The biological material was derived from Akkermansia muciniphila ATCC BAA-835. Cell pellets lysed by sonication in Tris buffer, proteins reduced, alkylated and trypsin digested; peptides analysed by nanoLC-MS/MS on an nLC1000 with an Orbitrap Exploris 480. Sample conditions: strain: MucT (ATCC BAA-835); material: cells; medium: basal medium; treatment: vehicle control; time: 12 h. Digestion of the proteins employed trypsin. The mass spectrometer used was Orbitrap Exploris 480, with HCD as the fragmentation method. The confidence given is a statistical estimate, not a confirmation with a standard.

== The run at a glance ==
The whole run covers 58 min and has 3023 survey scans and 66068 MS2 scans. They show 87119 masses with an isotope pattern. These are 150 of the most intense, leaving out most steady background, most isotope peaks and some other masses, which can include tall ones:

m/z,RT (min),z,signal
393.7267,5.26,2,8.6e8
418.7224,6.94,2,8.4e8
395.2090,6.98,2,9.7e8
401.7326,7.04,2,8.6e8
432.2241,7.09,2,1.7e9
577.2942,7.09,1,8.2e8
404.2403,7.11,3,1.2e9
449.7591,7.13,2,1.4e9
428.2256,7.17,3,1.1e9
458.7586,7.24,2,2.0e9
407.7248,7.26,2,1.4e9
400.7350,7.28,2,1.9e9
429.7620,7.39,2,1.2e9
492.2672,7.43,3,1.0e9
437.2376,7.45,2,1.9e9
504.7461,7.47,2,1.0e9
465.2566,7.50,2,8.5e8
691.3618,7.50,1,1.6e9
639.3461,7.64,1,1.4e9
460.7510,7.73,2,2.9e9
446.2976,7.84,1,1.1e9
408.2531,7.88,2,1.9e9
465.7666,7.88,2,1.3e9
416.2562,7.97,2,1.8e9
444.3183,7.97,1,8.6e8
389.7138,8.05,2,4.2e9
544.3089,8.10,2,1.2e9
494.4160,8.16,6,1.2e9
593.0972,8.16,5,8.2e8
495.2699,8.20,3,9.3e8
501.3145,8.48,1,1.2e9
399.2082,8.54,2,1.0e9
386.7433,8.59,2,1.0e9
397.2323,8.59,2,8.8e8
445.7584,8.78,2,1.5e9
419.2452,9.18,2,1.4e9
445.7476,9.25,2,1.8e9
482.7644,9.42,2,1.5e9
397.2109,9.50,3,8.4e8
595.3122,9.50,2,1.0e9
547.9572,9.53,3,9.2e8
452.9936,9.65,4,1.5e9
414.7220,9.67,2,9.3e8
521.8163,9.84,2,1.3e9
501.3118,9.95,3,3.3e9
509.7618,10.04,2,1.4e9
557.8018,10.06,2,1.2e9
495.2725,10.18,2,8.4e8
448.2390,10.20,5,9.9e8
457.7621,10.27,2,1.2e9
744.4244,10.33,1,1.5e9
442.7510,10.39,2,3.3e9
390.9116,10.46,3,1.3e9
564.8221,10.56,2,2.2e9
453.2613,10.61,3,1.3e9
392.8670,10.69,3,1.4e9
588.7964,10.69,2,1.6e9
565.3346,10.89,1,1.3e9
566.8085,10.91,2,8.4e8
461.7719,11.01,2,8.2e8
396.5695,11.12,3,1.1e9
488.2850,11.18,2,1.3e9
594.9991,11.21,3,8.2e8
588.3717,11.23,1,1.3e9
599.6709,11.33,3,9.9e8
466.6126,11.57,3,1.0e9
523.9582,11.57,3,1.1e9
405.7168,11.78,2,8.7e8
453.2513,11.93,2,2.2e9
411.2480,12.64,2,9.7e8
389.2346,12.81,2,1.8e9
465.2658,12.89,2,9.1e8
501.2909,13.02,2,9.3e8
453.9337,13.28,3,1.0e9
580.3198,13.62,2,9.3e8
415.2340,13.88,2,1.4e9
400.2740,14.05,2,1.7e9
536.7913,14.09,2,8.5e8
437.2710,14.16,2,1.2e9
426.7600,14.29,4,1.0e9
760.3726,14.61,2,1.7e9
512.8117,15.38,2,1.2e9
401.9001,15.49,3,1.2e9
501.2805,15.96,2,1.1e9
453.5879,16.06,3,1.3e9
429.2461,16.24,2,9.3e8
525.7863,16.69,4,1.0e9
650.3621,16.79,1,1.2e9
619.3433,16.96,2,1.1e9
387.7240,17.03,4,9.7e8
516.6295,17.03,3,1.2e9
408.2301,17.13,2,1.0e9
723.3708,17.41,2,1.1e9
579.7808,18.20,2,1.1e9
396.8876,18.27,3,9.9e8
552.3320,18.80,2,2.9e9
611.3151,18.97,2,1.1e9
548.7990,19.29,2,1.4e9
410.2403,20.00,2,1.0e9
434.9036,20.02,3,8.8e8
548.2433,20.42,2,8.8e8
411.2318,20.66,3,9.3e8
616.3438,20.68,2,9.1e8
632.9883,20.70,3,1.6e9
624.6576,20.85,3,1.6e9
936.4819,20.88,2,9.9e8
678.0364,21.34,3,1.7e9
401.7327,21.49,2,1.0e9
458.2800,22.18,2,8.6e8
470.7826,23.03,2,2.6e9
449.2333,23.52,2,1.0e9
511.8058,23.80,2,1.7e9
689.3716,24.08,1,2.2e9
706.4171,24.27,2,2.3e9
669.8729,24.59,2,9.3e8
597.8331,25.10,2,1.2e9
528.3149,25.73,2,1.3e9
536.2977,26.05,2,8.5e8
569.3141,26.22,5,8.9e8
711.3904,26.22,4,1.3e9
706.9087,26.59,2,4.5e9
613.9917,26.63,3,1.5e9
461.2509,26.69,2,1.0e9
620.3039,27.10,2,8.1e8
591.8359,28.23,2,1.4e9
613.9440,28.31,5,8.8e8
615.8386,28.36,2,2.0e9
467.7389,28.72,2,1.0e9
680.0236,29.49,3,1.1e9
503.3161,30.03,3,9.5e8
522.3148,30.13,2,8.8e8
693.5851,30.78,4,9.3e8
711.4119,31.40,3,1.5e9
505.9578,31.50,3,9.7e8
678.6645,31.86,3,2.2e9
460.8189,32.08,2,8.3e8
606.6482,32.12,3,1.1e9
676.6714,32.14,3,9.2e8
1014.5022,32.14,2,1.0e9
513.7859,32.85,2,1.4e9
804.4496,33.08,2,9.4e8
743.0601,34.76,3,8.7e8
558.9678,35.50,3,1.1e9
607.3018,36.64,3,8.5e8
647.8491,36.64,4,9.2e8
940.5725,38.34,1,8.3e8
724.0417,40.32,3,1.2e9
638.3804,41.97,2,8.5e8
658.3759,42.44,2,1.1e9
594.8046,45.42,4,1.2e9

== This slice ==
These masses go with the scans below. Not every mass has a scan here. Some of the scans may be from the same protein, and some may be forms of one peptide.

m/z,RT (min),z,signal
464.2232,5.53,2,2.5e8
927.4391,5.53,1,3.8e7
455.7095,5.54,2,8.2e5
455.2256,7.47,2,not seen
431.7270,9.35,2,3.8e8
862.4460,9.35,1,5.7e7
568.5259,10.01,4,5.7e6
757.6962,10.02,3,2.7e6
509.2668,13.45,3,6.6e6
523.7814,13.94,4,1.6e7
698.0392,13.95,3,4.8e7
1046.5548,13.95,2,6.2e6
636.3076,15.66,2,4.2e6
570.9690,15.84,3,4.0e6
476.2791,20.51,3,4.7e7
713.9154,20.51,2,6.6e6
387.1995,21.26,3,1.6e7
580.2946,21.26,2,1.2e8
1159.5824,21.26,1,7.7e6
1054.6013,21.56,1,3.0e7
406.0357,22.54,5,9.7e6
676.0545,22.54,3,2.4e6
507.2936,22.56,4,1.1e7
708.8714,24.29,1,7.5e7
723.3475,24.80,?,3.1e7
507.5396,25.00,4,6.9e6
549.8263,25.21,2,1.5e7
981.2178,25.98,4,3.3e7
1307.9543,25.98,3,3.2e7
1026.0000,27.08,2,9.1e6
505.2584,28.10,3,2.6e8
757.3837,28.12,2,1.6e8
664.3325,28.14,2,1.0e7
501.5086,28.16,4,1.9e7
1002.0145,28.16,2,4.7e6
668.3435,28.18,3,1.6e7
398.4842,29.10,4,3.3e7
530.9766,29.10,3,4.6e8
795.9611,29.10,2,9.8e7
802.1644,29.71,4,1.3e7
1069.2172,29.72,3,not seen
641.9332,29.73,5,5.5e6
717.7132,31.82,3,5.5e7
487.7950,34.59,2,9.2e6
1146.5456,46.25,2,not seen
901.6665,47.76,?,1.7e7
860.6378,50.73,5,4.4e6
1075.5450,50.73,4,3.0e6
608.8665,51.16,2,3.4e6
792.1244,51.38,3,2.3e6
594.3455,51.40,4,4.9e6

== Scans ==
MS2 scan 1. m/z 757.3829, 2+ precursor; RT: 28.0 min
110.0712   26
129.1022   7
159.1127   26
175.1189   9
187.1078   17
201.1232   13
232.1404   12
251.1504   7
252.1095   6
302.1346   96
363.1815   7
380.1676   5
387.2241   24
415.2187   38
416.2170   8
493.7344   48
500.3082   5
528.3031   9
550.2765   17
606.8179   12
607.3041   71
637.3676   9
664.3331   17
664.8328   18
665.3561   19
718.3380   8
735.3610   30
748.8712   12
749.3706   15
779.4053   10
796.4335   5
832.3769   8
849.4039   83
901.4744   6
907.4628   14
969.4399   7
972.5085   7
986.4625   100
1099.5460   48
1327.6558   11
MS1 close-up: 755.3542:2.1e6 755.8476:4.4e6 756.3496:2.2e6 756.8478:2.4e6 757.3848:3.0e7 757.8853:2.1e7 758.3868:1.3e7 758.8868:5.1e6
Identified fragments: 175.1189 (y1 +R), 232.1404 (y2 +G), 363.1815 (y3 +M), 607.3041 (y5 +PF), 735.3610 (y6 +Q), 849.4039 (y7 +N), 986.4625 (y8 +H), 493.7344 (y8 2+), 1099.5460 (y9 +L), 550.2765 (y9 2+), 606.8179 (y10 2+ +I), 1327.6558 (y11 +D), 664.3331 (y11 2+), 187.1078 (b2 +SV), 302.1346 (b3 +D), 415.2187 (b4 +I), 528.3031 (b5 +L), 665.3561 (b6 +H), 779.4053 (b7 +N), 907.4628 (b8 +Q), 718.3380 (y6-NH3), 832.3769 (y7-NH3), 969.4399 (y8-NH3), 159.1127 (a2), 387.2241 (a4), 500.3082 (a5), 637.3676 (a6), 748.8712 (precursor-NH3 2+), 251.1504 (int. LH), 252.1095 (int. HN), 380.1676 (int. HNQ), 110.0712 (immonium H), 664.8328 (y11 2+ iso1), 749.3706 (precursor-NH3 2+ iso1)
Sequences that fit:
1. SVDILHNQPFMGR	confident, 99%
Protein: RNP-1 like RNA-binding protein (Amuc_0967, B2UQR4)

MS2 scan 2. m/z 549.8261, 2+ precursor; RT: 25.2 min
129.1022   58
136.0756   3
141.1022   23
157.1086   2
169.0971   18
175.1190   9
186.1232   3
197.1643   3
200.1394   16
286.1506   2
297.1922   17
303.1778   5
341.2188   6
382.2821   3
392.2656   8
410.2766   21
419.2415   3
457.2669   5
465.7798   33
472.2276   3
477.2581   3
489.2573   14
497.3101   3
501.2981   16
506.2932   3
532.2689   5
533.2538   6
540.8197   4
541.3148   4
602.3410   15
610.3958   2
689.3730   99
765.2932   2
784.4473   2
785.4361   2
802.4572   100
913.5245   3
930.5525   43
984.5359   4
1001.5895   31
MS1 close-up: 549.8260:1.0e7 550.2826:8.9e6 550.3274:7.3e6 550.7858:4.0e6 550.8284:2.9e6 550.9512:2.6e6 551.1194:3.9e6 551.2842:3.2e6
Identified fragments: 175.1190 (y1 +R), 303.1778 (y2 +Q), 489.2573 (y3 +W), 602.3410 (y4 +L), 689.3730 (y5 +S), 802.4572 (y6 +L), 930.5525 (y7 +K), 465.7798 (y7 2+), 1001.5895 (y8 +A), 501.2981 (y8 2+), 169.0971 (b2 +PA), 297.1922 (b3 +K), 410.2766 (b4 +L), 497.3101 (b5 +S), 610.3958 (b6 +L), 157.1086 (y1-H2O), 286.1506 (y2-NH3), 472.2276 (y3-NH3), 784.4473 (y6-H2O), 785.4361 (y6-NH3), 913.5245 (y7-NH3), 457.2669 (y7-NH3 2+), 392.2656 (b4-H2O), 141.1022 (a2), 382.2821 (a4), 540.8197 (precursor-H2O 2+), 541.3148 (precursor-NH3 2+), 200.1394 (int. AK)
Sequences that fit:
1. PAKLSLWQR	confident, 99%
Protein: RNP-1 like RNA-binding protein (Amuc_0967, B2UQR4)

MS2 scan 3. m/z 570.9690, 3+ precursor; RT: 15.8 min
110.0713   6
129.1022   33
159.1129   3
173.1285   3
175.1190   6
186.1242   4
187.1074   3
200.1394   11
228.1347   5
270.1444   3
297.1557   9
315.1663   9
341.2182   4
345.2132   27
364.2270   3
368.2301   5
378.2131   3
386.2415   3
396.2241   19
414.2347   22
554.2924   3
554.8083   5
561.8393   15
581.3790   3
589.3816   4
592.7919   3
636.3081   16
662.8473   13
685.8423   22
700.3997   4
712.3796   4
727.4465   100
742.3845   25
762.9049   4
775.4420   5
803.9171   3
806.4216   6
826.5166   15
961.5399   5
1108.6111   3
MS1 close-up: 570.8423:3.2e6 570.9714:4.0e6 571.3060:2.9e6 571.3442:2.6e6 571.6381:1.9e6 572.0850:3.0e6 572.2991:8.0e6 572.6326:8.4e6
Identified fragments: 175.1190 (y1 +R), 592.7919 (y10 2+), 636.3081 (y11 2+ +S), 685.8423 (y12 2+ +V), 742.3845 (y13 2+ +L), 228.1347 (b2 +NL), 341.2182 (b3 +L), 200.1394 (a2)
Sequences that fit:
1. NLLVSGANERQEQPR	probable, 90%
Protein: RNP-1 like RNA-binding protein (Amuc_0967, B2UQR4)
Likely interfering peptide: EGKVPLQTLR [z=2] - 315.1663 (b3), 414.2347 (b4), 727.4465 (y6), 826.5166 (y7)

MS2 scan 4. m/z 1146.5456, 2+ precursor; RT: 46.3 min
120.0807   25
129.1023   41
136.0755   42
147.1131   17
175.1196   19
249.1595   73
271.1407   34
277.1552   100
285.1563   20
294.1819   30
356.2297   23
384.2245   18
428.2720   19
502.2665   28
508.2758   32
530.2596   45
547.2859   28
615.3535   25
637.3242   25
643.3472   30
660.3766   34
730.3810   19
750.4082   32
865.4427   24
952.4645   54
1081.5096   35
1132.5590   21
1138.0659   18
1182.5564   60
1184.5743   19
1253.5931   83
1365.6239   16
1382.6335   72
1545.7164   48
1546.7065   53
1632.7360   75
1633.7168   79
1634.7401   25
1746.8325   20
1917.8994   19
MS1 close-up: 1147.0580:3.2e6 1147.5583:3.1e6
Identified fragments: 147.1131 (y1 +K), 294.1819 (y2 +F), 508.2758 (y4 +DV), 637.3242 (y5 +E), 750.4082 (y6 +L), 865.4427 (y7 +D), 952.4645 (y8 +S), 1081.5096 (y9 +E), 1182.5564 (y10 +T), 1253.5931 (y11 +A), 1382.6335 (y12 +E), 1545.7164 (y13 +Y), 1632.7360 (y14 +S), 277.1552 (b2 +LY), 547.2859 (b5 +VGN), 660.3766 (b6 +L), 129.1023 (y1-H2O), 1365.6239 (y12-NH3), 530.2596 (b5-NH3), 643.3472 (b6-NH3), 730.3810 (b7-NH3), 249.1595 (a2), 271.1407 (int. VGN), 285.1563 (int. GNL), 384.2245 (int. VGNL), 120.0807 (immonium F), 136.0755 (immonium Y), 1546.7065 (y13 iso1)
Sequences that fit:
1. LYVGNLSYEATESDLEDVFK	probable, 90%
Protein: RNP-1 like RNA-binding protein (Amuc_0967, B2UQR4)

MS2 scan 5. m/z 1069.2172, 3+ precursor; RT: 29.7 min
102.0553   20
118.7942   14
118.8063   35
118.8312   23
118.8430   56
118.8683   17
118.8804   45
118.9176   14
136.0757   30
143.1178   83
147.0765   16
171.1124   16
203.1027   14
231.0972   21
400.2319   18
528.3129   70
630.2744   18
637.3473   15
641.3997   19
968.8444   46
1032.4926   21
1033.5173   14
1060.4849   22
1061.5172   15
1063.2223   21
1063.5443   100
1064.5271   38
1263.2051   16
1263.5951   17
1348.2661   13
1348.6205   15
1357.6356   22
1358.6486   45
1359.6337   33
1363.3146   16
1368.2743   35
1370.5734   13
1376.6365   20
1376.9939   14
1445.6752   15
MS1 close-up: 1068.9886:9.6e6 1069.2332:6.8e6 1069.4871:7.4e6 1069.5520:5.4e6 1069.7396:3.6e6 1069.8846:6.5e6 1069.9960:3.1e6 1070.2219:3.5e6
Identified fragments: 400.2319 (y3 +QPR), 968.8444 (y25 3+), 528.3129 (b5), 1063.2223 (precursor-H2O 3+), 1063.5443 (precursor-NH3 3+), 102.0553 (immonium E)
Sequences that fit:
1. SVDILHNQPFMGRNLLVSGANERQEQPR	possible, 60%
Protein: RNP-1 like RNA-binding protein (Amuc_0967, B2UQR4), if the peptide is right

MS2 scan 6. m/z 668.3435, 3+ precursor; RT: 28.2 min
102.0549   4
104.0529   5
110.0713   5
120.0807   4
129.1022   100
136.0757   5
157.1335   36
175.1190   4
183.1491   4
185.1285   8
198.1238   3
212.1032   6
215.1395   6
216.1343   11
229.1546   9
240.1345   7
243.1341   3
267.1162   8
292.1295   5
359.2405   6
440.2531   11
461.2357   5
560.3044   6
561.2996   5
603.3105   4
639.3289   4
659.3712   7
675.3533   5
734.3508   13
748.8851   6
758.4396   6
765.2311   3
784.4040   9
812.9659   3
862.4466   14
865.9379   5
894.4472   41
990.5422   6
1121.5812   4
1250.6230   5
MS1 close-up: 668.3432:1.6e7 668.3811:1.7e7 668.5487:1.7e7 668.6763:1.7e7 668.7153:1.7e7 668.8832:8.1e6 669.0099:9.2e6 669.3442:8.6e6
Identified fragments: 175.1190 (y1 +R), 359.2405 (y3 +AI), 603.3105 (y5 +ED), 734.3508 (y6 +M), 862.4466 (y7 +K), 990.5422 (y8 +K), 1121.5812 (y9 +M), 561.2996 (y9 2+), 1250.6230 (y10 +E), 675.3533 (y11 2+ +V), 748.8851 (y12 2+ +F), 784.4040 (y13 2+ +A), 865.9379 (y14 2+ +Y), 894.4472 (y15 2+ +G), 639.3289 (y16 3+ +K), 216.1343 (b2 +SK), 198.1238 (b2-H2O), 292.1295 (int. GYA), 102.0549 (immonium E), 104.0529 (immonium M), 120.0807 (immonium F), 136.0757 (immonium Y)
Sequences that fit:
1. SKGYAFVEMKKMEDAIR	confident, 99%
Protein: RNP-1 like RNA-binding protein (Amuc_0967, B2UQR4)

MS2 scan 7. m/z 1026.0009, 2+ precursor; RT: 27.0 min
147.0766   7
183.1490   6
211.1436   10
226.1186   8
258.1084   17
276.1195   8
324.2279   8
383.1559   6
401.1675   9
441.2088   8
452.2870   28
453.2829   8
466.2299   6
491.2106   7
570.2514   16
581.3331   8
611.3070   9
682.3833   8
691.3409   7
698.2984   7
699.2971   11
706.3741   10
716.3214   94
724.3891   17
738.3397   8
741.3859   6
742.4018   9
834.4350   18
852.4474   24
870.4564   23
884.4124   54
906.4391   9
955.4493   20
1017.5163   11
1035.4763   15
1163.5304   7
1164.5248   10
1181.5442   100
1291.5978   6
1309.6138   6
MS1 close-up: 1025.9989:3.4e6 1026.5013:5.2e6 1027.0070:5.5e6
Identified fragments: 147.0766 (y1 +Q), 276.1195 (y2 +E), 491.2106 (y4 +SQ), 716.3214 (y6 +PQ), 884.4124 (y8 +PA), 955.4493 (y9 +A), 1181.5442 (y11 +PE), 1309.6138 (y12 +Q), 742.4018 (b7), 870.4564 (b8 +Q), 258.1084 (y2-H2O), 699.2971 (y6-NH3), 1163.5304 (y11-H2O), 1164.5248 (y11-NH3), 1291.5978 (y12-H2O), 401.1675 (b4-H2O), 611.3070 (b6-H2O), 724.3891 (b7-H2O), 852.4474 (b8-H2O), 183.1490 (int. PL-CO), 211.1436 (int. PL), 226.1186 (int. QP), 324.2279 (int. PLL), 441.2088 (int. PQSQ), 452.2870 (int. PLLQ), 466.2299 (int. PEAPA), 570.2514 (int. PQSQE)
Sequences that fit:
1. ETSTPLLQPEAPAPQSQEQ	probable, 90%
Protein: RNP-1 like RNA-binding protein (Amuc_0967, B2UQR4)

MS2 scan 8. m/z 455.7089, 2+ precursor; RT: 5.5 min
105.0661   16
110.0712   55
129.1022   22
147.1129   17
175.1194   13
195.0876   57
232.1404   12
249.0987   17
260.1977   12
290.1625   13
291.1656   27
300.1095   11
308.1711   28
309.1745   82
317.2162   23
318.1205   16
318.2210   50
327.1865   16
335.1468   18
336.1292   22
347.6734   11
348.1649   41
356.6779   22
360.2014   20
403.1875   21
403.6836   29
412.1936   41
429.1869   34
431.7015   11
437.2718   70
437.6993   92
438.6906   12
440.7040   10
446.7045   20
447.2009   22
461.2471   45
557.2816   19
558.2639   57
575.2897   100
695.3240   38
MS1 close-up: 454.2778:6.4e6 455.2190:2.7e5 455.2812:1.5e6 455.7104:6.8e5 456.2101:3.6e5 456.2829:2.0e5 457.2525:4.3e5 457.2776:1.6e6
Identified fragments: no ion series assigned
Sequences that fit: unidentified

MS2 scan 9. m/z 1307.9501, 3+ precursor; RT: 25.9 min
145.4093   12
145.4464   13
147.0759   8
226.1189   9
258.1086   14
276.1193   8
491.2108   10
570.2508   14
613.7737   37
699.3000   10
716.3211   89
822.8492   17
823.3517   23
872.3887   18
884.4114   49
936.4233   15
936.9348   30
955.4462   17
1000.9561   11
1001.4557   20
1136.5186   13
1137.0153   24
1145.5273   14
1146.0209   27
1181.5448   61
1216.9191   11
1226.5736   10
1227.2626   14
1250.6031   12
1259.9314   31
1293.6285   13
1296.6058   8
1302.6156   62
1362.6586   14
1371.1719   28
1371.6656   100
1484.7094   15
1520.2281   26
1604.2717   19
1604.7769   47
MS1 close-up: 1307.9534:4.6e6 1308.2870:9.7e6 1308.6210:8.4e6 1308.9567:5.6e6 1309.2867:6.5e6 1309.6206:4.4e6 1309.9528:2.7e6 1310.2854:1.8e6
Compared with scan 7, the neutral mass is about 1870.84 Da heavier. The peaks in common include that scan's y1, y2, y4, y6, y8, y9 and y11.
Identified fragments: 147.0759 (y1 +Q), 276.1193 (y2 +E), 491.2108 (y4 +SQ), 716.3211 (y6 +PQ), 884.4114 (y8 +PA), 955.4462 (y9 +A), 1181.5448 (y11 +PE), 613.7737 (b10 2+), 822.8492 (b14 2+), 872.3887 (b15 2+ +V), 936.4233 (b16 2+ +K), 1000.9561 (b17 2+ +E), 1145.5273 (b20 2+ +TST), 1250.6031 (b22 2+ +PL), 1371.1719 (b24 2+ +LQ), 258.1086 (y2-H2O), 699.3000 (y6-NH3), 1136.5186 (b20-H2O 2+), 1137.0153 (b20-NH3 2+), 1362.6586 (b24-NH3 2+), 226.1189 (int. QP), 570.2508 (int. PQSQE), 823.3517 (b14 2+ iso1), 1001.4557 (b17 2+ iso1), 1146.0209 (b20 2+ iso1)
Sequences that fit:
1. EDRAPREEQDSMAEVKETSTPLLQPEAPAPQSQEQ	probable, 90%
Protein: RNP-1 like RNA-binding protein (Amuc_0967, B2UQR4)

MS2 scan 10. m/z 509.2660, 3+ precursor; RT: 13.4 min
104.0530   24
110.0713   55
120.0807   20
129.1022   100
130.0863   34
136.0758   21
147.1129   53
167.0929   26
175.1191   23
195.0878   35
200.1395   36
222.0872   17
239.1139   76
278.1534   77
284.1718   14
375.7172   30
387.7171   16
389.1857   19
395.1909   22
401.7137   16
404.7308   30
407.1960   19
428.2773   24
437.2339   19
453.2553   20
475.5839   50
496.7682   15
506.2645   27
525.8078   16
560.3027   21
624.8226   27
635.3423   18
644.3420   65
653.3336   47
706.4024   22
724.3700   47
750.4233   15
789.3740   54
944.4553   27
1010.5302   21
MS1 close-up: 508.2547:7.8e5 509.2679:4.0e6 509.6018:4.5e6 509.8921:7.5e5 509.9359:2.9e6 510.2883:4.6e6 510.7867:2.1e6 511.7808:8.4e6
Identified fragments: 147.1129 (y1 +K), 278.1534 (y2 +M), 407.1960 (y3 +E), 506.2645 (y4 +V), 653.3336 (y5 +F), 724.3700 (y6 +A), 944.4553 (y8 +GY), 644.3420 (y11 2+ +KSK), 475.5839 (y12 3+ +H), 239.1139 (b2 +TH), 401.7137 (b7 2+), 437.2339 (b8 2+ +A), 560.3027 (b10 2+ +FV), 624.8226 (b11 2+ +E), 129.1022 (y1-H2O), 130.0863 (y1-NH3), 389.1857 (y3-H2O), 635.3423 (y11-H2O 2+), 104.0530 (immonium M), 110.0713 (immonium H), 120.0807 (immonium F), 136.0758 (immonium Y)
Sequences that fit:
1. THKSKGYAFVEMK	confident, 99%
Protein: RNP-1 like RNA-binding protein (Amuc_0967, B2UQR4)

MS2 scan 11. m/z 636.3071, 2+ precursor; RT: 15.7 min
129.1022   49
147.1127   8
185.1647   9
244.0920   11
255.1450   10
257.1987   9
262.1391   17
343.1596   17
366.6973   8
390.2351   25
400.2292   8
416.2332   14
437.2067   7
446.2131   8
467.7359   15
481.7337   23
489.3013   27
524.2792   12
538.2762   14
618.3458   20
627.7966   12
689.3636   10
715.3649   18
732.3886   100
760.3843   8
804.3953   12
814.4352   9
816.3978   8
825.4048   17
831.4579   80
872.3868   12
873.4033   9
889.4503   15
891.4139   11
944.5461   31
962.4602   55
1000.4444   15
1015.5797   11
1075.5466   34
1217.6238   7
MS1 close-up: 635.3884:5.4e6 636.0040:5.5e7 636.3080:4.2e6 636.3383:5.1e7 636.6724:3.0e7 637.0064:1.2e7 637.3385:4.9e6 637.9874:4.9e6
Identified fragments: 400.2292 (y3 +QPR), 872.3868 (b8), 1000.4444 (b9 +Q), 255.1450 (y2-NH3), 627.7966 (precursor-NH3 2+)
Sequences that fit:
1. SGANERQEQPR	possible, 55%
Protein: RNP-1 like RNA-binding protein (Amuc_0967, B2UQR4), if the peptide is right

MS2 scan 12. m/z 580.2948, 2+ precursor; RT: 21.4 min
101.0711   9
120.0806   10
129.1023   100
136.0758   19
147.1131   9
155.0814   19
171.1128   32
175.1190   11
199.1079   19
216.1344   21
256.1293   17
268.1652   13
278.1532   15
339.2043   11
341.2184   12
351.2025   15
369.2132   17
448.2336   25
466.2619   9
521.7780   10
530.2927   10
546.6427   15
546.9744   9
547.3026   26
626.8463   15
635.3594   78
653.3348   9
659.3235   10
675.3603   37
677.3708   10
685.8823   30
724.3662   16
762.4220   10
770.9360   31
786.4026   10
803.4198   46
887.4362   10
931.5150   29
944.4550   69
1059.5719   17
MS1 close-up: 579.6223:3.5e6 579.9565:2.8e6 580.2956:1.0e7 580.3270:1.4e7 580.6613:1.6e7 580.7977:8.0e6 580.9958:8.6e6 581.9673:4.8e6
Compared with scan 10, this peptide measures about 366.20 Da lighter. Shared peaks include scan 10's y1, y2, y5, y6 and y8.
Identified fragments: 147.1131 (y1 +K), 278.1532 (y2 +M), 653.3348 (y5 +FVE), 724.3662 (y6 +A), 887.4362 (y7 +Y), 944.4550 (y8 +G), 216.1344 (b2 +SK), 129.1023 (y1-H2O), 199.1079 (b2-NH3), 256.1293 (b3-NH3), 120.0806 (immonium F), 136.0758 (immonium Y)
Sequences that fit:
1. SKGYAFVEMK	confident, 99%
Protein: RNP-1 like RNA-binding protein (Amuc_0967, B2UQR4)
Likely interfering peptide: TPGLTPLQKQQVMAAR [z=3] - 175.1190 (y1), 369.2132 (b4), 448.2336 (y4), 547.3026 (y5), 675.3603 (y6), 803.4198 (y7), 931.5150 (y8), 1059.5719 (y9)

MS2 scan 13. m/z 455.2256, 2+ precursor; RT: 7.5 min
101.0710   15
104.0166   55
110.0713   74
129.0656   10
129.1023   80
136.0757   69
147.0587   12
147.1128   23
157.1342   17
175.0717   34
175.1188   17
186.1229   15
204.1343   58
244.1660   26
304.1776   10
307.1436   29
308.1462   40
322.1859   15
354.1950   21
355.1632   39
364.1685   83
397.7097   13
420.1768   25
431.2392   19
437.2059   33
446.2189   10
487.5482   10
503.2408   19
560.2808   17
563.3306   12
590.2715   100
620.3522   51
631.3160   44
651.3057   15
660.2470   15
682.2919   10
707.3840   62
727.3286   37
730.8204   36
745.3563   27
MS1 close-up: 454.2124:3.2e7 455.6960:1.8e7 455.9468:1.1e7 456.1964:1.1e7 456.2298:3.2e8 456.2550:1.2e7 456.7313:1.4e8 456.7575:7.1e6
Identified fragments: 147.1128 (y1 +K), 244.1660 (y2 +P), 563.3306 (y4 +YR), 620.3522 (y5 +G), 707.3840 (y6 +S), 354.1950 (y6 2+), 397.7097 (y7 2+ +S), 129.1023 (y1-H2O), 175.0717 (a2), 446.2189 (precursor-H2O 2+), 136.0757 (immonium Y)
Sequences that fit:
1. DSSGYRPK	confident, 99%
Protein: RNP-1 like RNA-binding protein (Amuc_0967, B2UQR4)

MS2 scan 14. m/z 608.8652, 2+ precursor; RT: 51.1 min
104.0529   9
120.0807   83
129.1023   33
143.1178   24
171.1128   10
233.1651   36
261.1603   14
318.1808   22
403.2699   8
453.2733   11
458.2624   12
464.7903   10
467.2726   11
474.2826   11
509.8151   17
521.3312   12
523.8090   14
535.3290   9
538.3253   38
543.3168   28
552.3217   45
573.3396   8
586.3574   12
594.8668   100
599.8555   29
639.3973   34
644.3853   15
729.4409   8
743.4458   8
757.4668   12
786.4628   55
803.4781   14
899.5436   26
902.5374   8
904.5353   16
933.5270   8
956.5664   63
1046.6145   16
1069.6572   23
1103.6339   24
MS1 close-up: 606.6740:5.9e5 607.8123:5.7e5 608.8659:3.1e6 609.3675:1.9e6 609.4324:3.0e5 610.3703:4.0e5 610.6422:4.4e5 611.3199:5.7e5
Identified fragments: 639.3973 (y6), 786.4628 (y7 +F), 899.5436 (y8 +L), 956.5664 (y9 +G), 1069.6572 (y10 +L), 535.3290 (y10 2+), 261.1603 (b2 +FL), 318.1808 (b3 +G), 904.5353 (b8), 129.1023 (y1-H2O), 233.1651 (a2), 599.8555 (precursor-H2O 2+), 143.1178 (int. LG-CO), 171.1128 (int. LG), 474.2826 (int. FGIR), 120.0807 (immonium F)
Sequences that fit:
1. FLGLFGIRPS[-18.0106]K	possible, 55%
Protein: RNP-1 like RNA-binding protein (Amuc_0967, B2UQR4), if the peptide is right

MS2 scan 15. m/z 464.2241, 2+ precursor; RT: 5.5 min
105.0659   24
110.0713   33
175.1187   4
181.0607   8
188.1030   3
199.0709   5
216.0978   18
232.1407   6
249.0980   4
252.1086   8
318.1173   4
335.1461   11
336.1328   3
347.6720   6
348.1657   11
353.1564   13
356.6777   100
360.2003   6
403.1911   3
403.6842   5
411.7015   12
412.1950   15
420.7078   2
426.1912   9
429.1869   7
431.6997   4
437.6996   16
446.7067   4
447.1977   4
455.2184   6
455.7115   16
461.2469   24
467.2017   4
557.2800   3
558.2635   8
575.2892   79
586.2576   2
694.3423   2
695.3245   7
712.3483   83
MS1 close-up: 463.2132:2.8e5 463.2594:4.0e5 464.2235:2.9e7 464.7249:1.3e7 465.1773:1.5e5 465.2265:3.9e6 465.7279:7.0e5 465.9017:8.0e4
Identified fragments: 175.1187 (y1 +R), 232.1407 (y2 +G), 360.2003 (y3 +Q), 461.2469 (y4 +T), 575.2892 (y5 +N), 712.3483 (y6 +H), 356.6777 (y6 2+), 420.7078 (y7 2+ +Q), 216.0978 (b2 +SQ), 353.1564 (b3 +H), 467.2017 (b4 +N), 557.2800 (y5-H2O), 558.2635 (y5-NH3), 694.3423 (y6-H2O), 695.3245 (y6-NH3), 347.6720 (y6-H2O 2+), 348.1657 (y6-NH3 2+), 411.7015 (y7-H2O 2+), 412.1950 (y7-NH3 2+), 199.0709 (b2-NH3), 335.1461 (b3-H2O), 336.1328 (b3-NH3), 188.1030 (a2), 455.2184 (precursor-H2O 2+), 455.7115 (precursor-NH3 2+), 252.1086 (int. HN), 110.0713 (immonium H)
Sequences that fit:
1. SQHNTQGR	confident, 99%
Protein: RNP-1 like RNA-binding protein (Amuc_0967, B2UQR4)

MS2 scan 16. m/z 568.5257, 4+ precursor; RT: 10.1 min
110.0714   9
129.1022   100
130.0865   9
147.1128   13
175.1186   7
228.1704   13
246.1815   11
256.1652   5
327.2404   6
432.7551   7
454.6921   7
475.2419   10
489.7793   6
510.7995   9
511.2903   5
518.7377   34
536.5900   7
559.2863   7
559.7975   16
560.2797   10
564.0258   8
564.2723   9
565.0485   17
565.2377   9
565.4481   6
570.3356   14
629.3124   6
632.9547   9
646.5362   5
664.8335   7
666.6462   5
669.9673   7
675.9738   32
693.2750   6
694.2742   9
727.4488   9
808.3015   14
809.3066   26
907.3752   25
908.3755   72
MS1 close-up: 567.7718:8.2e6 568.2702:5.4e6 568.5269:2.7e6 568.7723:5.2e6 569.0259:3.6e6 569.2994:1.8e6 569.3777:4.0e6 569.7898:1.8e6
Identified fragments: 147.1128 (y1 +K), 246.1815 (y2 +V), 518.7377 (y9 2+), 536.5900 (b13 3+), 632.9547 (b16 3+ +SMA), 675.9738 (b17 3+ +E), 129.1022 (y1-H2O), 130.0865 (y1-NH3), 559.2863 (y5-H2O), 560.2797 (y5-NH3), 564.0258 (precursor-H2O 4+), 564.2723 (precursor-NH3 4+)
Sequences that fit:
1. QPREDRAPREEQDSMAEVK	probable, 90%
Protein: RNP-1 like RNA-binding protein (Amuc_0967, B2UQR4)
Likely interfering peptide: VKVDCDHYR [z=2] - 175.1186 (y1), 228.1704 (b2), 327.2404 (b3), 475.2419 (y3), 693.2750 (y5), 808.3015 (y6), 907.3752 (y7)

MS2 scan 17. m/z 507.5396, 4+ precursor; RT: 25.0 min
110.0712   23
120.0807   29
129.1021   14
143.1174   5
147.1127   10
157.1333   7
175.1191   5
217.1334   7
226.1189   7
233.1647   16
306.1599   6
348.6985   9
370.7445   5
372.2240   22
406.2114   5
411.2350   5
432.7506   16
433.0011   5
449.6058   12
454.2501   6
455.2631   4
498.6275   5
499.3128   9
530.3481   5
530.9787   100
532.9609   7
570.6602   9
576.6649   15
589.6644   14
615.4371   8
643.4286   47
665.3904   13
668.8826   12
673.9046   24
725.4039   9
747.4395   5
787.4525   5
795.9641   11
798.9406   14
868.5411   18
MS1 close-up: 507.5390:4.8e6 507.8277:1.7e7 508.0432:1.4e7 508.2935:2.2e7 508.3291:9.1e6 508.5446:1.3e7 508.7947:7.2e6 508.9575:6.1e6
Identified fragments: 175.1191 (y1 +R), 454.2501 (y4 +HAA), 348.6985 (y6 2+ +NK), 406.2114 (y7 2+ +N[+0.9840]), 725.4039 (y13 2+), 798.9406 (y14 2+ +F), 532.9609 (y14 3+), 570.6602 (y15 3+ +L), 589.6644 (y16 3+ +G), 787.4525 (b14 2+), 233.1647 (a2), 110.0712 (immonium H), 120.0807 (immonium F)
Sequences that fit:
1. FLGLFGIRPSKN[+0.9840]NKHAAR	likely, 80%
2. FLGLFGIRPSKNN[+0.9840]KHAAR	unlikely, 10%
Protein: RNP-1 like RNA-binding protein (Amuc_0967, B2UQR4)

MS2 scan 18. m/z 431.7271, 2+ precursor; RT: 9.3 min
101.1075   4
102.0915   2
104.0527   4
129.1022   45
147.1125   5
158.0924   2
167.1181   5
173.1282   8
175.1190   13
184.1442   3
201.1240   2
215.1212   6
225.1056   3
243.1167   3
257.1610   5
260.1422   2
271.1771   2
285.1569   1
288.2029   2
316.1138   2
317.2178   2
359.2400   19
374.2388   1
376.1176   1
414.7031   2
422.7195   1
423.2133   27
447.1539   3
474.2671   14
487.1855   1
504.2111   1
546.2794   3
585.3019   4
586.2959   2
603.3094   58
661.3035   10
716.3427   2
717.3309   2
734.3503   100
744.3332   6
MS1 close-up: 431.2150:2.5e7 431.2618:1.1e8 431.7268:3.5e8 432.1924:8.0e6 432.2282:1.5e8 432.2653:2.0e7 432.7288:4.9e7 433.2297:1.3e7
Relative to scan 6, this peptide measures about 1140.57 Da lighter. Recurring here: that scan's y1, y3, y5 and y6.
Identified fragments: 175.1190 (y1 +R), 288.2029 (y2 +I), 359.2400 (y3 +A), 474.2671 (y4 +D), 603.3094 (y5 +E), 734.3503 (y6 +M), 260.1422 (b2 +KM), 504.2111 (b4 +ED), 158.0924 (y1-NH3), 271.1771 (y2-NH3), 585.3019 (y5-H2O), 716.3427 (y6-H2O), 243.1167 (b2-NH3), 487.1855 (b4-NH3), 101.1075 (a1), 422.7195 (precursor-H2O 2+), 423.2133 (precursor-NH3 2+), 316.1138 (int. EDA), 376.1176 (int. MED), 447.1539 (int. MEDA), 104.0527 (immonium M)
Sequences that fit:
1. KMEDAIR	confident, 99%
Protein: RNP-1 like RNA-binding protein (Amuc_0967, B2UQR4)

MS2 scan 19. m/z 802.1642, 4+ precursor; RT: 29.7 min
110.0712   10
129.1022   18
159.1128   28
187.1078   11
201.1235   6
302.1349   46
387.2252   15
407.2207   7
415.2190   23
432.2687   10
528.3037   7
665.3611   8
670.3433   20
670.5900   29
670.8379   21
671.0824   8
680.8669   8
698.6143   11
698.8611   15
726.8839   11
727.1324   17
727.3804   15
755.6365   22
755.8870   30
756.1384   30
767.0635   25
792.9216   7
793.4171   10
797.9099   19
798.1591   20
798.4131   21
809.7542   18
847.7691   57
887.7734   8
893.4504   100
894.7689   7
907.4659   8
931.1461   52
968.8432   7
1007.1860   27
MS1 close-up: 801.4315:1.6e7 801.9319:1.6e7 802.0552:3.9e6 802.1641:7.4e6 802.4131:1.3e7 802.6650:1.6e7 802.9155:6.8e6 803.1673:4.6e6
Relative to scan 1, this peptide measures about 1691.88 Da heavier. Shared peaks include that scan's b2, b3, b4, b5, b6 and b8.
Identified fragments: 407.2207 (y6 2+), 767.0635 (y20 3+), 809.7542 (y21 3+ +Q), 847.7691 (y22 3+ +N), 893.4504 (y23 3+ +H), 931.1461 (y24 3+ +L), 968.8432 (y25 3+ +I), 726.8839 (y25 4+), 1007.1860 (y26 3+ +D), 755.6365 (y26 4+), 187.1078 (b2 +SV), 302.1349 (b3 +D), 415.2190 (b4 +I), 528.3037 (b5 +L), 665.3611 (b6 +H), 907.4659 (b8 +NQ), 798.4131 (b22 3+), 159.1128 (a2), 387.2252 (a4), 797.9099 (precursor-NH3 4+), 110.0712 (immonium H), 727.1324 (y25 4+ iso1), 727.3804 (y25 4+ iso2), 755.8870 (y26 4+ iso1), 756.1384 (y26 4+ iso2), 798.1591 (precursor-NH3 4+ iso1)
Sequences that fit:
1. SVDILHNQPFMGRNLLVSGANERQEQPR	probable, 90%
Protein: RNP-1 like RNA-binding protein (Amuc_0967, B2UQR4)

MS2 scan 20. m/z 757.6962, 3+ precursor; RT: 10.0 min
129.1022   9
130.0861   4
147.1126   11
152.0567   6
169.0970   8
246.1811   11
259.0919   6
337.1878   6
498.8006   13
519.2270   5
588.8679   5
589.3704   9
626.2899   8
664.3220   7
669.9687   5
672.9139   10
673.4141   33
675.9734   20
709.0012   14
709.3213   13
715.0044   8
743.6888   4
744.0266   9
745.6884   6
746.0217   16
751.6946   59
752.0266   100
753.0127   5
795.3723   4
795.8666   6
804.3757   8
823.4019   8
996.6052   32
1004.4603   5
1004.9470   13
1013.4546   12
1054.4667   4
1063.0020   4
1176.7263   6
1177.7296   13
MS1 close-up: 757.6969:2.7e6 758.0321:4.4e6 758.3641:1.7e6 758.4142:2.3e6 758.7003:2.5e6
Identified fragments: 147.1126 (y1 +K), 246.1811 (y2 +V), 823.4019 (y14 2+), 626.2899 (b5), 804.3757 (b13 2+), 1013.4546 (b17 2+), 129.1022 (y1-H2O), 130.0861 (y1-NH3), 795.3723 (b13-H2O 2+), 795.8666 (b13-NH3 2+), 1004.9470 (b17-NH3 2+), 1054.4667 (b18-NH3 2+), 751.6946 (precursor-H2O 3+), 752.0266 (precursor-NH3 3+), 169.0970 (int. AP), 259.0919 (int. EE)
Sequences that fit:
1. QPREDRAPREEQDSMAEVK	possible, 60%
Protein: RNP-1 like RNA-binding protein (Amuc_0967, B2UQR4), if the peptide is right

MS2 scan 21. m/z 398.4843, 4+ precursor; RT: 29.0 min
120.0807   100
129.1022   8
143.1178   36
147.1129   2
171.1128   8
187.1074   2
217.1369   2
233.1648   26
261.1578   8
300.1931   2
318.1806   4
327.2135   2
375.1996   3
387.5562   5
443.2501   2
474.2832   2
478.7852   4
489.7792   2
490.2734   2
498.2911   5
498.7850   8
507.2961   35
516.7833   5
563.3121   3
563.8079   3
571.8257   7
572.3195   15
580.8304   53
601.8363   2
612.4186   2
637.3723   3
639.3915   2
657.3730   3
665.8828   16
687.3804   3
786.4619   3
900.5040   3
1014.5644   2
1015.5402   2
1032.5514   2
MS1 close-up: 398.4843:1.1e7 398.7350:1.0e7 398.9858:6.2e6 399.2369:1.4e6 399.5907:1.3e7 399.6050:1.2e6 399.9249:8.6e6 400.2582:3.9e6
Identified fragments: 147.1129 (y1 +K), 375.1996 (y3 +NN), 687.3804 (y6 +PSK), 478.7852 (y8 2+ +IR), 507.2961 (y9 2+ +G), 580.8304 (y10 2+ +F), 387.5562 (y10 3+), 637.3723 (y11 2+ +L), 261.1578 (b2 +FL), 318.1806 (b3 +G), 665.8828 (b12 2+), 129.1022 (y1-H2O), 572.3195 (y5-H2O), 498.2911 (y9-H2O 2+), 498.7850 (y9-NH3 2+), 571.8257 (y10-H2O 2+), 657.3730 (b12-NH3 2+), 233.1648 (a2), 143.1178 (int. LG-CO), 171.1128 (int. LG), 327.2135 (int. GIR), 474.2832 (int. FGIR), 120.0807 (immonium F)
Sequences that fit:
1. FLGLFGIRPSKNNK	confident, 99%
Protein: RNP-1 like RNA-binding protein (Amuc_0967, B2UQR4)

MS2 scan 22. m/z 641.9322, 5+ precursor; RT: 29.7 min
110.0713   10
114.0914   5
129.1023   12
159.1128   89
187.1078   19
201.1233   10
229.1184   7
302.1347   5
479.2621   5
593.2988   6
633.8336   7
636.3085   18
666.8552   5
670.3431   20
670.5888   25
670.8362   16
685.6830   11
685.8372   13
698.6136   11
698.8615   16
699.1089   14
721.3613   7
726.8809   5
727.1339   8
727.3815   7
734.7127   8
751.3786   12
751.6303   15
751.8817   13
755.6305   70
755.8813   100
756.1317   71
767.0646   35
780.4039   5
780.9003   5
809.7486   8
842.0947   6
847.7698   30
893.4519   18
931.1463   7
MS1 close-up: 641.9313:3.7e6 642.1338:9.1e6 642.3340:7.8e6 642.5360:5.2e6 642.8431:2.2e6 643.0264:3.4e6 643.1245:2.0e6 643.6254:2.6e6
The same neutral mass as scan 19, in a different charge state and at about the same time. Recurring here: scan 19's b2, b3, y20 3+, y21 3+, y22 3+, y23 3+ and y24 3+.
Identified fragments: 636.3085 (y11 2+), 685.8372 (y12 2+ +V), 685.6830 (y18 3+), 734.7127 (y19 3+ +F), 767.0646 (y20 3+ +P), 809.7486 (y21 3+ +Q), 847.7698 (y22 3+ +N), 893.4519 (y23 3+ +H), 931.1463 (y24 3+ +L), 187.1078 (b2 +SV), 302.1347 (b3 +D), 159.1128 (a2), 479.2621 (int. DILH), 110.0713 (immonium H)
Sequences that fit:
1. SVDILHNQPFMGRNLLVSGANERQEQPR	probable, 90%
Protein: RNP-1 like RNA-binding protein (Amuc_0967, B2UQR4)

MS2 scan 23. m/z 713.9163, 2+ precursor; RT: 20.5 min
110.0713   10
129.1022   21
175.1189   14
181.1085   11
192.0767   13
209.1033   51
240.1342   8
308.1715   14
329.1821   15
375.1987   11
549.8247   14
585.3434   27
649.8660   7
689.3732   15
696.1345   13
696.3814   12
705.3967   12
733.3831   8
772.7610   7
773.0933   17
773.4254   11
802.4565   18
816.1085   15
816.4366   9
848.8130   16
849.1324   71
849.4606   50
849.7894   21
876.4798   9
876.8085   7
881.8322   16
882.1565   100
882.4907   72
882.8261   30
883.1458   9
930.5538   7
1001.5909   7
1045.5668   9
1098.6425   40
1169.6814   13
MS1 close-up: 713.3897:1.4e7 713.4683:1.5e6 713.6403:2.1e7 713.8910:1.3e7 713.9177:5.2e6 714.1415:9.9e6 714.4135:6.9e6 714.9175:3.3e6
Against scan 2, this peptide measures about 328.18 Da heavier. Shared peaks include that scan's y1, y5, y6, y7 and y8.
Identified fragments: 175.1189 (y1 +R), 689.3732 (y5), 802.4565 (y6 +L), 930.5538 (y7 +K), 1001.5909 (y8 +A), 1098.6425 (y9 +P), 549.8247 (y9 2+), 1169.6814 (y10 +A), 585.3434 (y10 2+), 649.8660 (y11 2+ +E), 329.1821 (b3 +KEA), 240.1342 (b2-H2O), 705.3967 (precursor-NH3 2+)
Sequences that fit:
1. KEAPAKLSLWQR	confident, 99%
Protein: RNP-1 like RNA-binding protein (Amuc_0967, B2UQR4)

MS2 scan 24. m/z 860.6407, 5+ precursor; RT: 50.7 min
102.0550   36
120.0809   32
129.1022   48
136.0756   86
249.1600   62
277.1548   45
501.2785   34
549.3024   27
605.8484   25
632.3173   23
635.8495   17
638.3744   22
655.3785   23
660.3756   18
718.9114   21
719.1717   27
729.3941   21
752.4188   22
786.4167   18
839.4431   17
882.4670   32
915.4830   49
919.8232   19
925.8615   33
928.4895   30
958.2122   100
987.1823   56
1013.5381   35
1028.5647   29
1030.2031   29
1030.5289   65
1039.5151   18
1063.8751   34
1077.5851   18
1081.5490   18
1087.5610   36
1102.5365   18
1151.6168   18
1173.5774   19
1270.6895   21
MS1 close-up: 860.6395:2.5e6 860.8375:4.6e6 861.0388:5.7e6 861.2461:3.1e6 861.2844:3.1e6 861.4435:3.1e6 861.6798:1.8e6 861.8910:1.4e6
Identified fragments: 638.3744 (y5), 752.4188 (y6 +N), 915.4830 (y7 +Y), 1028.5647 (y8 +I), 1270.6895 (y10 +EI), 635.8495 (y10 2+), 928.4895 (y16 2+), 1013.5381 (y18 2+ +GI), 1077.5851 (y19 2+ +K), 919.8232 (y24 3+), 987.1823 (y26 3+ +SD), 1030.2031 (y27 3+ +E), 1063.8751 (y28 3+ +T), 1087.5610 (y29 3+ +A), 277.1548 (b2 +LY), 660.3756 (b6), 1039.5151 (b9 +SYE), 129.1022 (y1-H2O), 729.3941 (b7-H2O), 249.1600 (a2), 102.0550 (immonium E), 120.0809 (immonium F), 136.0756 (immonium Y), 1030.5289 (y27 3+ iso1)
Sequences that fit:
1. LYVGNLSYEATESDLEDVFKGIGEVNSVEIIYNPRTHK	probable, 90%
Protein: RNP-1 like RNA-binding protein (Amuc_0967, B2UQR4)

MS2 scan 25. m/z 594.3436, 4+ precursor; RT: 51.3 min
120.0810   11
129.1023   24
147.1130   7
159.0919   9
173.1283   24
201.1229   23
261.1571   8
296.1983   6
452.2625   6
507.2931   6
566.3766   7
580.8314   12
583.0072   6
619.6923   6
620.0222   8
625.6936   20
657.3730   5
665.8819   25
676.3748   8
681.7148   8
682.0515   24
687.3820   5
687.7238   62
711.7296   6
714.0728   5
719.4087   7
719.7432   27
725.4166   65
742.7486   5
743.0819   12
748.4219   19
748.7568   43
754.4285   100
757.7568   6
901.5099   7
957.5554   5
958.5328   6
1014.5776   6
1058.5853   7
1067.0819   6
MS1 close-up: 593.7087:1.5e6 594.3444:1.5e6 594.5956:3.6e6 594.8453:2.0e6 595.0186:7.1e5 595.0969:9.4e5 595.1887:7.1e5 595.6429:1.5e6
Relative to scan 21, the neutral mass is about 783.44 Da heavier. The peaks in common include scan 21's y1, y6, y9 2+ and y10 2+.
Identified fragments: 147.1130 (y1 +K), 261.1571 (y2 +N), 687.3820 (y6), 507.2931 (y9 2+ +GIR), 580.8314 (y10 2+ +F), 665.8819 (y12 2+ +GL), 583.0072 (y15 3+ +RFL), 625.6936 (y16 3+ +Q), 687.7238 (y17 3+ +W), 725.4166 (y18 3+ +L), 754.4285 (y19 3+ +S), 201.1229 (b2 +LS), 129.1023 (y1-H2O), 657.3730 (y12-NH3 2+), 296.1983 (b3-H2O), 173.1283 (a2), 120.0810 (immonium F), 159.0919 (immonium W)
Sequences that fit:
1. LSLWQRFLGLFGIRPSKNNK	confident, 99%
Protein: RNP-1 like RNA-binding protein (Amuc_0967, B2UQR4)

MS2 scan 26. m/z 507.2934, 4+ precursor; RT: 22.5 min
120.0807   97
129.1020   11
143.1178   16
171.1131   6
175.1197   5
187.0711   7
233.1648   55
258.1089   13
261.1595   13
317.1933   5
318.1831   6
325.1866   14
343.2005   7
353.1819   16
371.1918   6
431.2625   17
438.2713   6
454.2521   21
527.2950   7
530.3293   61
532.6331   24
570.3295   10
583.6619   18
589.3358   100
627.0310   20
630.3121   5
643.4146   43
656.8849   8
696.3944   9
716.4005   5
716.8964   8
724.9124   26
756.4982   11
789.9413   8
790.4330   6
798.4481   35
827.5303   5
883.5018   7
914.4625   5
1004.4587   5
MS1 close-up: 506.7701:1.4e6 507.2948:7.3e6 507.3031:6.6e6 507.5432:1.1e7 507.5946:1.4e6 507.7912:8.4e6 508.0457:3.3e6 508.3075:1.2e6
Compared with scan 21, this peptide measures about 435.24 Da heavier. Recurring here: scan 21's b2 and b3. Shifted by that mass, divided by the ion's charge: that scan's y9 2+ to 724.9124 (y13 2+ here), y10 2+ to 798.4481 (y14 2+ here), y10 3+ to 532.6331 (y14 3+ here).
Identified fragments: 175.1197 (y1 +R), 317.1933 (y3 +AA), 454.2521 (y4 +H), 696.3944 (y6 +NK), 724.9124 (y13 2+), 798.4481 (y14 2+ +F), 532.6331 (y14 3+), 570.3295 (y15 3+ +L), 883.5018 (y16 2+ +G), 589.3358 (y16 3+), 627.0310 (y17 3+ +L), 261.1595 (b2 +FL), 318.1831 (b3 +G), 431.2625 (b4 +L), 716.4005 (y13-NH3 2+), 789.9413 (y14-NH3 2+), 656.8849 (b12-H2O 2+), 233.1648 (a2), 143.1178 (int. LG-CO), 171.1131 (int. LG), 120.0807 (immonium F), 716.8964 (y13-NH3 2+ iso1)
Sequences that fit:
1. FLGLFGIRPSKNNKHAAR	confident, 99%
Protein: RNP-1 like RNA-binding protein (Amuc_0967, B2UQR4)
Likely interfering peptide: EGALIVANVK [z=2] - 187.0711 (b2), 258.1089 (b3), 371.1918 (b4), 530.3293 (y5), 643.4146 (y6), 756.4982 (y7), 827.5303 (y8)

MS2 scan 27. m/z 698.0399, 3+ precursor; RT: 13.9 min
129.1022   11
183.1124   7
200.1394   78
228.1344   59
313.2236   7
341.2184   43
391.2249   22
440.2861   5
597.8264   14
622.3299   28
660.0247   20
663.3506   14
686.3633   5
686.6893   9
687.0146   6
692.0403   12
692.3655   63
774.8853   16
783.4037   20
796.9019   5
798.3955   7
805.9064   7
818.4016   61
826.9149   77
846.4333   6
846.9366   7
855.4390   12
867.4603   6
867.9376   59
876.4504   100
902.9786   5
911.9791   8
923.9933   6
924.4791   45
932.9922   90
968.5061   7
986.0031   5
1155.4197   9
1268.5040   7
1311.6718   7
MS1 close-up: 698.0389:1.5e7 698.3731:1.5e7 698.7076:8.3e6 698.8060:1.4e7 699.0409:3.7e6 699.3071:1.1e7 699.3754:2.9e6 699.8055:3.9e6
Compared with scan 3, this peptide measures about 381.21 Da heavier. Recurring here: that scan's b2 and b3. Shifted by that mass, divided by the ion's charge: that scan's y10 2+ to 783.4037 (y13 2+ here), y11 2+ to 826.9149 (y14 2+ here), y12 2+ to 876.4504 (y15 2+ here), y13 2+ to 932.9922 (y16 2+ here).
Identified fragments: 391.2249 (y6 2+), 597.8264 (y9 2+ +RQE), 783.4037 (y13 2+), 826.9149 (y14 2+ +S), 876.4504 (y15 2+ +V), 932.9922 (y16 2+ +L), 622.3299 (y16 3+), 660.0247 (y17 3+ +L), 228.1344 (b2 +NL), 341.2184 (b3 +L), 440.2861 (b4 +V), 1311.6718 (b12), 846.9366 (b15 2+ +QPR), 774.8853 (y13-NH3 2+), 818.4016 (y14-NH3 2+), 867.9376 (y15-NH3 2+), 923.9933 (y16-H2O 2+), 924.4791 (y16-NH3 2+), 200.1394 (a2), 313.2236 (a3), 692.0403 (precursor-H2O 3+), 692.3655 (precursor-NH3 3+)
Sequences that fit:
1. NLLVSGANERQEQPRQPR	probable, 90%
Protein: RNP-1 like RNA-binding protein (Amuc_0967, B2UQR4)

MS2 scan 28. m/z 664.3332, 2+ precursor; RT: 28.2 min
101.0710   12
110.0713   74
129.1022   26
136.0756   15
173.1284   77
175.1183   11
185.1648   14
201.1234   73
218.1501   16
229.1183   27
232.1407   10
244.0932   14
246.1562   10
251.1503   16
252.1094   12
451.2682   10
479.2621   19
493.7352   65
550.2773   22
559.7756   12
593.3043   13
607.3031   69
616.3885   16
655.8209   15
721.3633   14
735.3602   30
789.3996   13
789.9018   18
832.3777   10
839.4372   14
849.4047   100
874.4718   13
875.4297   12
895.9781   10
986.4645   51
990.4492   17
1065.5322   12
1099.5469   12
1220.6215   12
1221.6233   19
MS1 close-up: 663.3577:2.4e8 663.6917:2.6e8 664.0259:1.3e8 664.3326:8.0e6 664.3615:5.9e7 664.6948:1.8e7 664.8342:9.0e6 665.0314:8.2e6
Relative to scan 1, the neutral mass is about 186.10 Da lighter. The two peak together, so the shorter may have broken off the longer in the ion source. Shared peaks include that scan's y2, y5, y6, y7, y8, y8 2+, y9 and y9 2+. Shifted by that mass: that scan's b4 to 229.1183 (b2 here), b6 to 479.2621 (b4 here), b7 to 593.3043 (b5 here), b8 to 721.3633 (b6 here).
Identified fragments: 175.1183 (y1 +R), 232.1407 (y2 +G), 607.3031 (y5 +PFM), 735.3602 (y6 +Q), 849.4047 (y7 +N), 986.4645 (y8 +H), 493.7352 (y8 2+), 1099.5469 (y9 +L), 550.2773 (y9 2+), 229.1183 (b2 +DI), 479.2621 (b4 +LH), 593.3043 (b5 +N), 721.3633 (b6 +Q), 832.3777 (y7-NH3), 201.1234 (a2), 451.2682 (a4), 655.8209 (precursor-NH3 2+), 251.1503 (int. LH), 252.1094 (int. HN), 101.0710 (immonium Q), 110.0713 (immonium H)
Sequences that fit:
1. DILHNQPFMGR	confident, 99%
Protein: RNP-1 like RNA-binding protein (Amuc_0967, B2UQR4)

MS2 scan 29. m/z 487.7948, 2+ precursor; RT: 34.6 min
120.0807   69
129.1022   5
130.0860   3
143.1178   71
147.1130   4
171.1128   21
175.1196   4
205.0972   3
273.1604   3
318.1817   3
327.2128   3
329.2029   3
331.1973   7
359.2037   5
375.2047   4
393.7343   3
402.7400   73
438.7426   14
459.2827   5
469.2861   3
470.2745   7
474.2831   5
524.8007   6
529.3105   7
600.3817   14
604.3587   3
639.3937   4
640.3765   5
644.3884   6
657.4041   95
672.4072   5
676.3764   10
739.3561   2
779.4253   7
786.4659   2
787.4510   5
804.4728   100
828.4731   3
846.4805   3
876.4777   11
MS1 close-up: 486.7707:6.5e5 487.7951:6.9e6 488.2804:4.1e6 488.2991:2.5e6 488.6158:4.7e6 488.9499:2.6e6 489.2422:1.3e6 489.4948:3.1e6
Identified fragments: 147.1130 (y1 +K), 331.1973 (y3 +PS), 600.3817 (y5 +IR), 657.4041 (y6 +G), 329.2029 (y6 2+), 804.4728 (y7 +F), 402.7400 (y7 2+), 459.2827 (y8 2+ +L), 171.1128 (b2 +GL), 318.1817 (b3 +F), 375.2047 (b4 +G), 644.3884 (b6 +IR), 828.4731 (b8 +PS), 129.1022 (y1-H2O), 130.0860 (y1-NH3), 469.2861 (y4-H2O), 639.3937 (y6-H2O), 640.3765 (y6-NH3), 786.4659 (y7-H2O), 787.4510 (y7-NH3), 393.7343 (y7-H2O 2+), 470.2745 (b5-H2O), 143.1178 (a2), 205.0972 (int. FG), 327.2128 (int. GIR), 474.2831 (int. FGIR), 120.0807 (immonium F)
Sequences that fit:
1. GLFGIRPSK	confident, 99%
Protein: RNP-1 like RNA-binding protein (Amuc_0967, B2UQR4)

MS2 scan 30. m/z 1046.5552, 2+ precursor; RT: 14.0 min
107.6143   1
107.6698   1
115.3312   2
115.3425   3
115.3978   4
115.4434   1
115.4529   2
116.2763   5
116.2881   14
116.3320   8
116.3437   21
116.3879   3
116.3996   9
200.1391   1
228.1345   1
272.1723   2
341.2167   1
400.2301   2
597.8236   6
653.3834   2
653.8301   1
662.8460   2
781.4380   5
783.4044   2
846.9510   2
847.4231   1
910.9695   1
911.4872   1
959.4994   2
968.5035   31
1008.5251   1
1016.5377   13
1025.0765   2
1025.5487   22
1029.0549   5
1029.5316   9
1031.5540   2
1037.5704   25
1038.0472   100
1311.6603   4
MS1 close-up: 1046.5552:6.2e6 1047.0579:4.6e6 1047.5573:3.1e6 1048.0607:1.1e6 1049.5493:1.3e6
Same neutral mass as scan 27, in a different charge state and at about the same time. Shared peaks include scan 27's b2, b3, b12, b15 2+, y9 2+ and y13 2+.
Identified fragments: 272.1723 (y2 +PR), 400.2301 (y3 +Q), 653.3834 (y5 +PR), 781.4380 (y6 +Q), 597.8236 (y9 2+ +RQE), 783.4044 (y13 2+), 228.1345 (b2 +NL), 341.2167 (b3 +L), 1311.6603 (b12), 846.9510 (b15 2+ +QPR), 910.9695 (b16 2+ +Q), 959.4994 (b17 2+ +P), 653.8301 (y10-NH3 2+), 200.1391 (a2), 1038.0472 (precursor-NH3 2+)
Sequences that fit:
1. NLLVSGANERQEQPRQPR	confident, 99%
Protein: RNP-1 like RNA-binding protein (Amuc_0967, B2UQR4)

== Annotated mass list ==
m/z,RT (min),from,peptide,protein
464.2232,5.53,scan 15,SQHNTQGR,RNP-1 like RNA-binding protein (B2UQR4)
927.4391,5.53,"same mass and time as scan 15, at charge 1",SQHNTQGR,RNP-1 like RNA-binding protein (B2UQR4)
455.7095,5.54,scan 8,unknown,-
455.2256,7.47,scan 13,DSSGYRPK,RNP-1 like RNA-binding protein (B2UQR4)
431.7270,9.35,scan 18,KMEDAIR,RNP-1 like RNA-binding protein (B2UQR4)
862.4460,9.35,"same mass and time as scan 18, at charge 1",KMEDAIR,RNP-1 like RNA-binding protein (B2UQR4)
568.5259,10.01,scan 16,QPREDRAPREEQDSMAEVK,RNP-1 like RNA-binding protein (B2UQR4)
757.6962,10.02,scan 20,QPREDRAPREEQDSMAEVK (uncertain),"RNP-1 like RNA-binding protein (B2UQR4), if the peptide is right"
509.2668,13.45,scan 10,THKSKGYAFVEMK,RNP-1 like RNA-binding protein (B2UQR4)
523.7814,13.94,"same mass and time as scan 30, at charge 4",NLLVSGANERQEQPRQPR,RNP-1 like RNA-binding protein (B2UQR4)
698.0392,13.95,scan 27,NLLVSGANERQEQPRQPR,RNP-1 like RNA-binding protein (B2UQR4)
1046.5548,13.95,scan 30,NLLVSGANERQEQPRQPR,RNP-1 like RNA-binding protein (B2UQR4)
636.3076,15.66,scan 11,SGANERQEQPR (uncertain),"RNP-1 like RNA-binding protein (B2UQR4), if the peptide is right"
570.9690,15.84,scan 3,NLLVSGANERQEQPR,RNP-1 like RNA-binding protein (B2UQR4)
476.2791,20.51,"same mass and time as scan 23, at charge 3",KEAPAKLSLWQR,RNP-1 like RNA-binding protein (B2UQR4)
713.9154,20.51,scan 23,KEAPAKLSLWQR,RNP-1 like RNA-binding protein (B2UQR4)
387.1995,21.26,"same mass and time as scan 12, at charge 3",SKGYAFVEMK,RNP-1 like RNA-binding protein (B2UQR4)
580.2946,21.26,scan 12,SKGYAFVEMK,RNP-1 like RNA-binding protein (B2UQR4)
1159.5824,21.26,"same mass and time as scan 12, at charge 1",SKGYAFVEMK,RNP-1 like RNA-binding protein (B2UQR4)
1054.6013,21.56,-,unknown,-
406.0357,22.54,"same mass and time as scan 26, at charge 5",FLGLFGIRPSKNNKHAAR,RNP-1 like RNA-binding protein (B2UQR4)
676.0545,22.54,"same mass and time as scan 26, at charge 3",FLGLFGIRPSKNNKHAAR,RNP-1 like RNA-binding protein (B2UQR4)
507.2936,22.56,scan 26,FLGLFGIRPSKNNKHAAR,RNP-1 like RNA-binding protein (B2UQR4)
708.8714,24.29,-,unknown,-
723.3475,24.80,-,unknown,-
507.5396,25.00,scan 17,FLGLFGIRPSKN[+0.9840]NKHAAR (site uncertain),RNP-1 like RNA-binding protein (B2UQR4)
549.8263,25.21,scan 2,PAKLSLWQR,RNP-1 like RNA-binding protein (B2UQR4)
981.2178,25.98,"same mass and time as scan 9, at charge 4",EDRAPREEQDSMAEVKETSTPLLQPEAPAPQSQEQ,RNP-1 like RNA-binding protein (B2UQR4)
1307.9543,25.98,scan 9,EDRAPREEQDSMAEVKETSTPLLQPEAPAPQSQEQ,RNP-1 like RNA-binding protein (B2UQR4)
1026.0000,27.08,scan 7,ETSTPLLQPEAPAPQSQEQ,RNP-1 like RNA-binding protein (B2UQR4)
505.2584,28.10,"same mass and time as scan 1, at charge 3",SVDILHNQPFMGR,RNP-1 like RNA-binding protein (B2UQR4)
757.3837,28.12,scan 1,SVDILHNQPFMGR,RNP-1 like RNA-binding protein (B2UQR4)
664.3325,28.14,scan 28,DILHNQPFMGR,RNP-1 like RNA-binding protein (B2UQR4)
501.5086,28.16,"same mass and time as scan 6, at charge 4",SKGYAFVEMKKMEDAIR,RNP-1 like RNA-binding protein (B2UQR4)
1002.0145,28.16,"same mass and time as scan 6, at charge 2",SKGYAFVEMKKMEDAIR,RNP-1 like RNA-binding protein (B2UQR4)
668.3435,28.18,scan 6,SKGYAFVEMKKMEDAIR,RNP-1 like RNA-binding protein (B2UQR4)
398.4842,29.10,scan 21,FLGLFGIRPSKNNK,RNP-1 like RNA-binding protein (B2UQR4)
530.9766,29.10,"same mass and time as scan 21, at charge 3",FLGLFGIRPSKNNK,RNP-1 like RNA-binding protein (B2UQR4)
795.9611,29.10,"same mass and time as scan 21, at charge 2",FLGLFGIRPSKNNK,RNP-1 like RNA-binding protein (B2UQR4)
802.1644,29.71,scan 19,SVDILHNQPFMGRNLLVSGANERQEQPR,RNP-1 like RNA-binding protein (B2UQR4)
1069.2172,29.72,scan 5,SVDILHNQPFMGRNLLVSGANERQEQPR (uncertain),"RNP-1 like RNA-binding protein (B2UQR4), if the peptide is right"
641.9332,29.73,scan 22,SVDILHNQPFMGRNLLVSGANERQEQPR,RNP-1 like RNA-binding protein (B2UQR4)
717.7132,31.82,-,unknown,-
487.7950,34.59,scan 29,GLFGIRPSK,RNP-1 like RNA-binding protein (B2UQR4)
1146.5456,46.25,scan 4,LYVGNLSYEATESDLEDVFK,RNP-1 like RNA-binding protein (B2UQR4)
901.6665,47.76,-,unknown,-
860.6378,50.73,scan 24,LYVGNLSYEATESDLEDVFKGIGEVNSVEIIYNPRTHK,RNP-1 like RNA-binding protein (B2UQR4)
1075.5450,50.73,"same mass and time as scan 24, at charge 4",LYVGNLSYEATESDLEDVFKGIGEVNSVEIIYNPRTHK,RNP-1 like RNA-binding protein (B2UQR4)
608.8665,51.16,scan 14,FLGLFGIRPS[-18.0106]K (uncertain),"RNP-1 like RNA-binding protein (B2UQR4), if the peptide is right"
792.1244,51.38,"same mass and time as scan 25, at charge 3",LSLWQRFLGLFGIRPSKNNK,RNP-1 like RNA-binding protein (B2UQR4)
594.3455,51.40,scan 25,LSLWQRFLGLFGIRPSKNNK,RNP-1 like RNA-binding protein (B2UQR4)

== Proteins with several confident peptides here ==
- Scans 1, 2, 3, 4, 6, 7, 9, 10, 12, 13, 15, 16, 17, 18, 19, 21, 22, 23, 24, 25, 26, 27, 28, 29 and 30: 22 peptides of RNP-1 like RNA-binding protein (Amuc_0967, B2UQR4). These scans cover residues 2-9, 31-38, 41-70 and 101-221 of its 221 residues. Scans 5, 11, 14 and 20 may belong here too.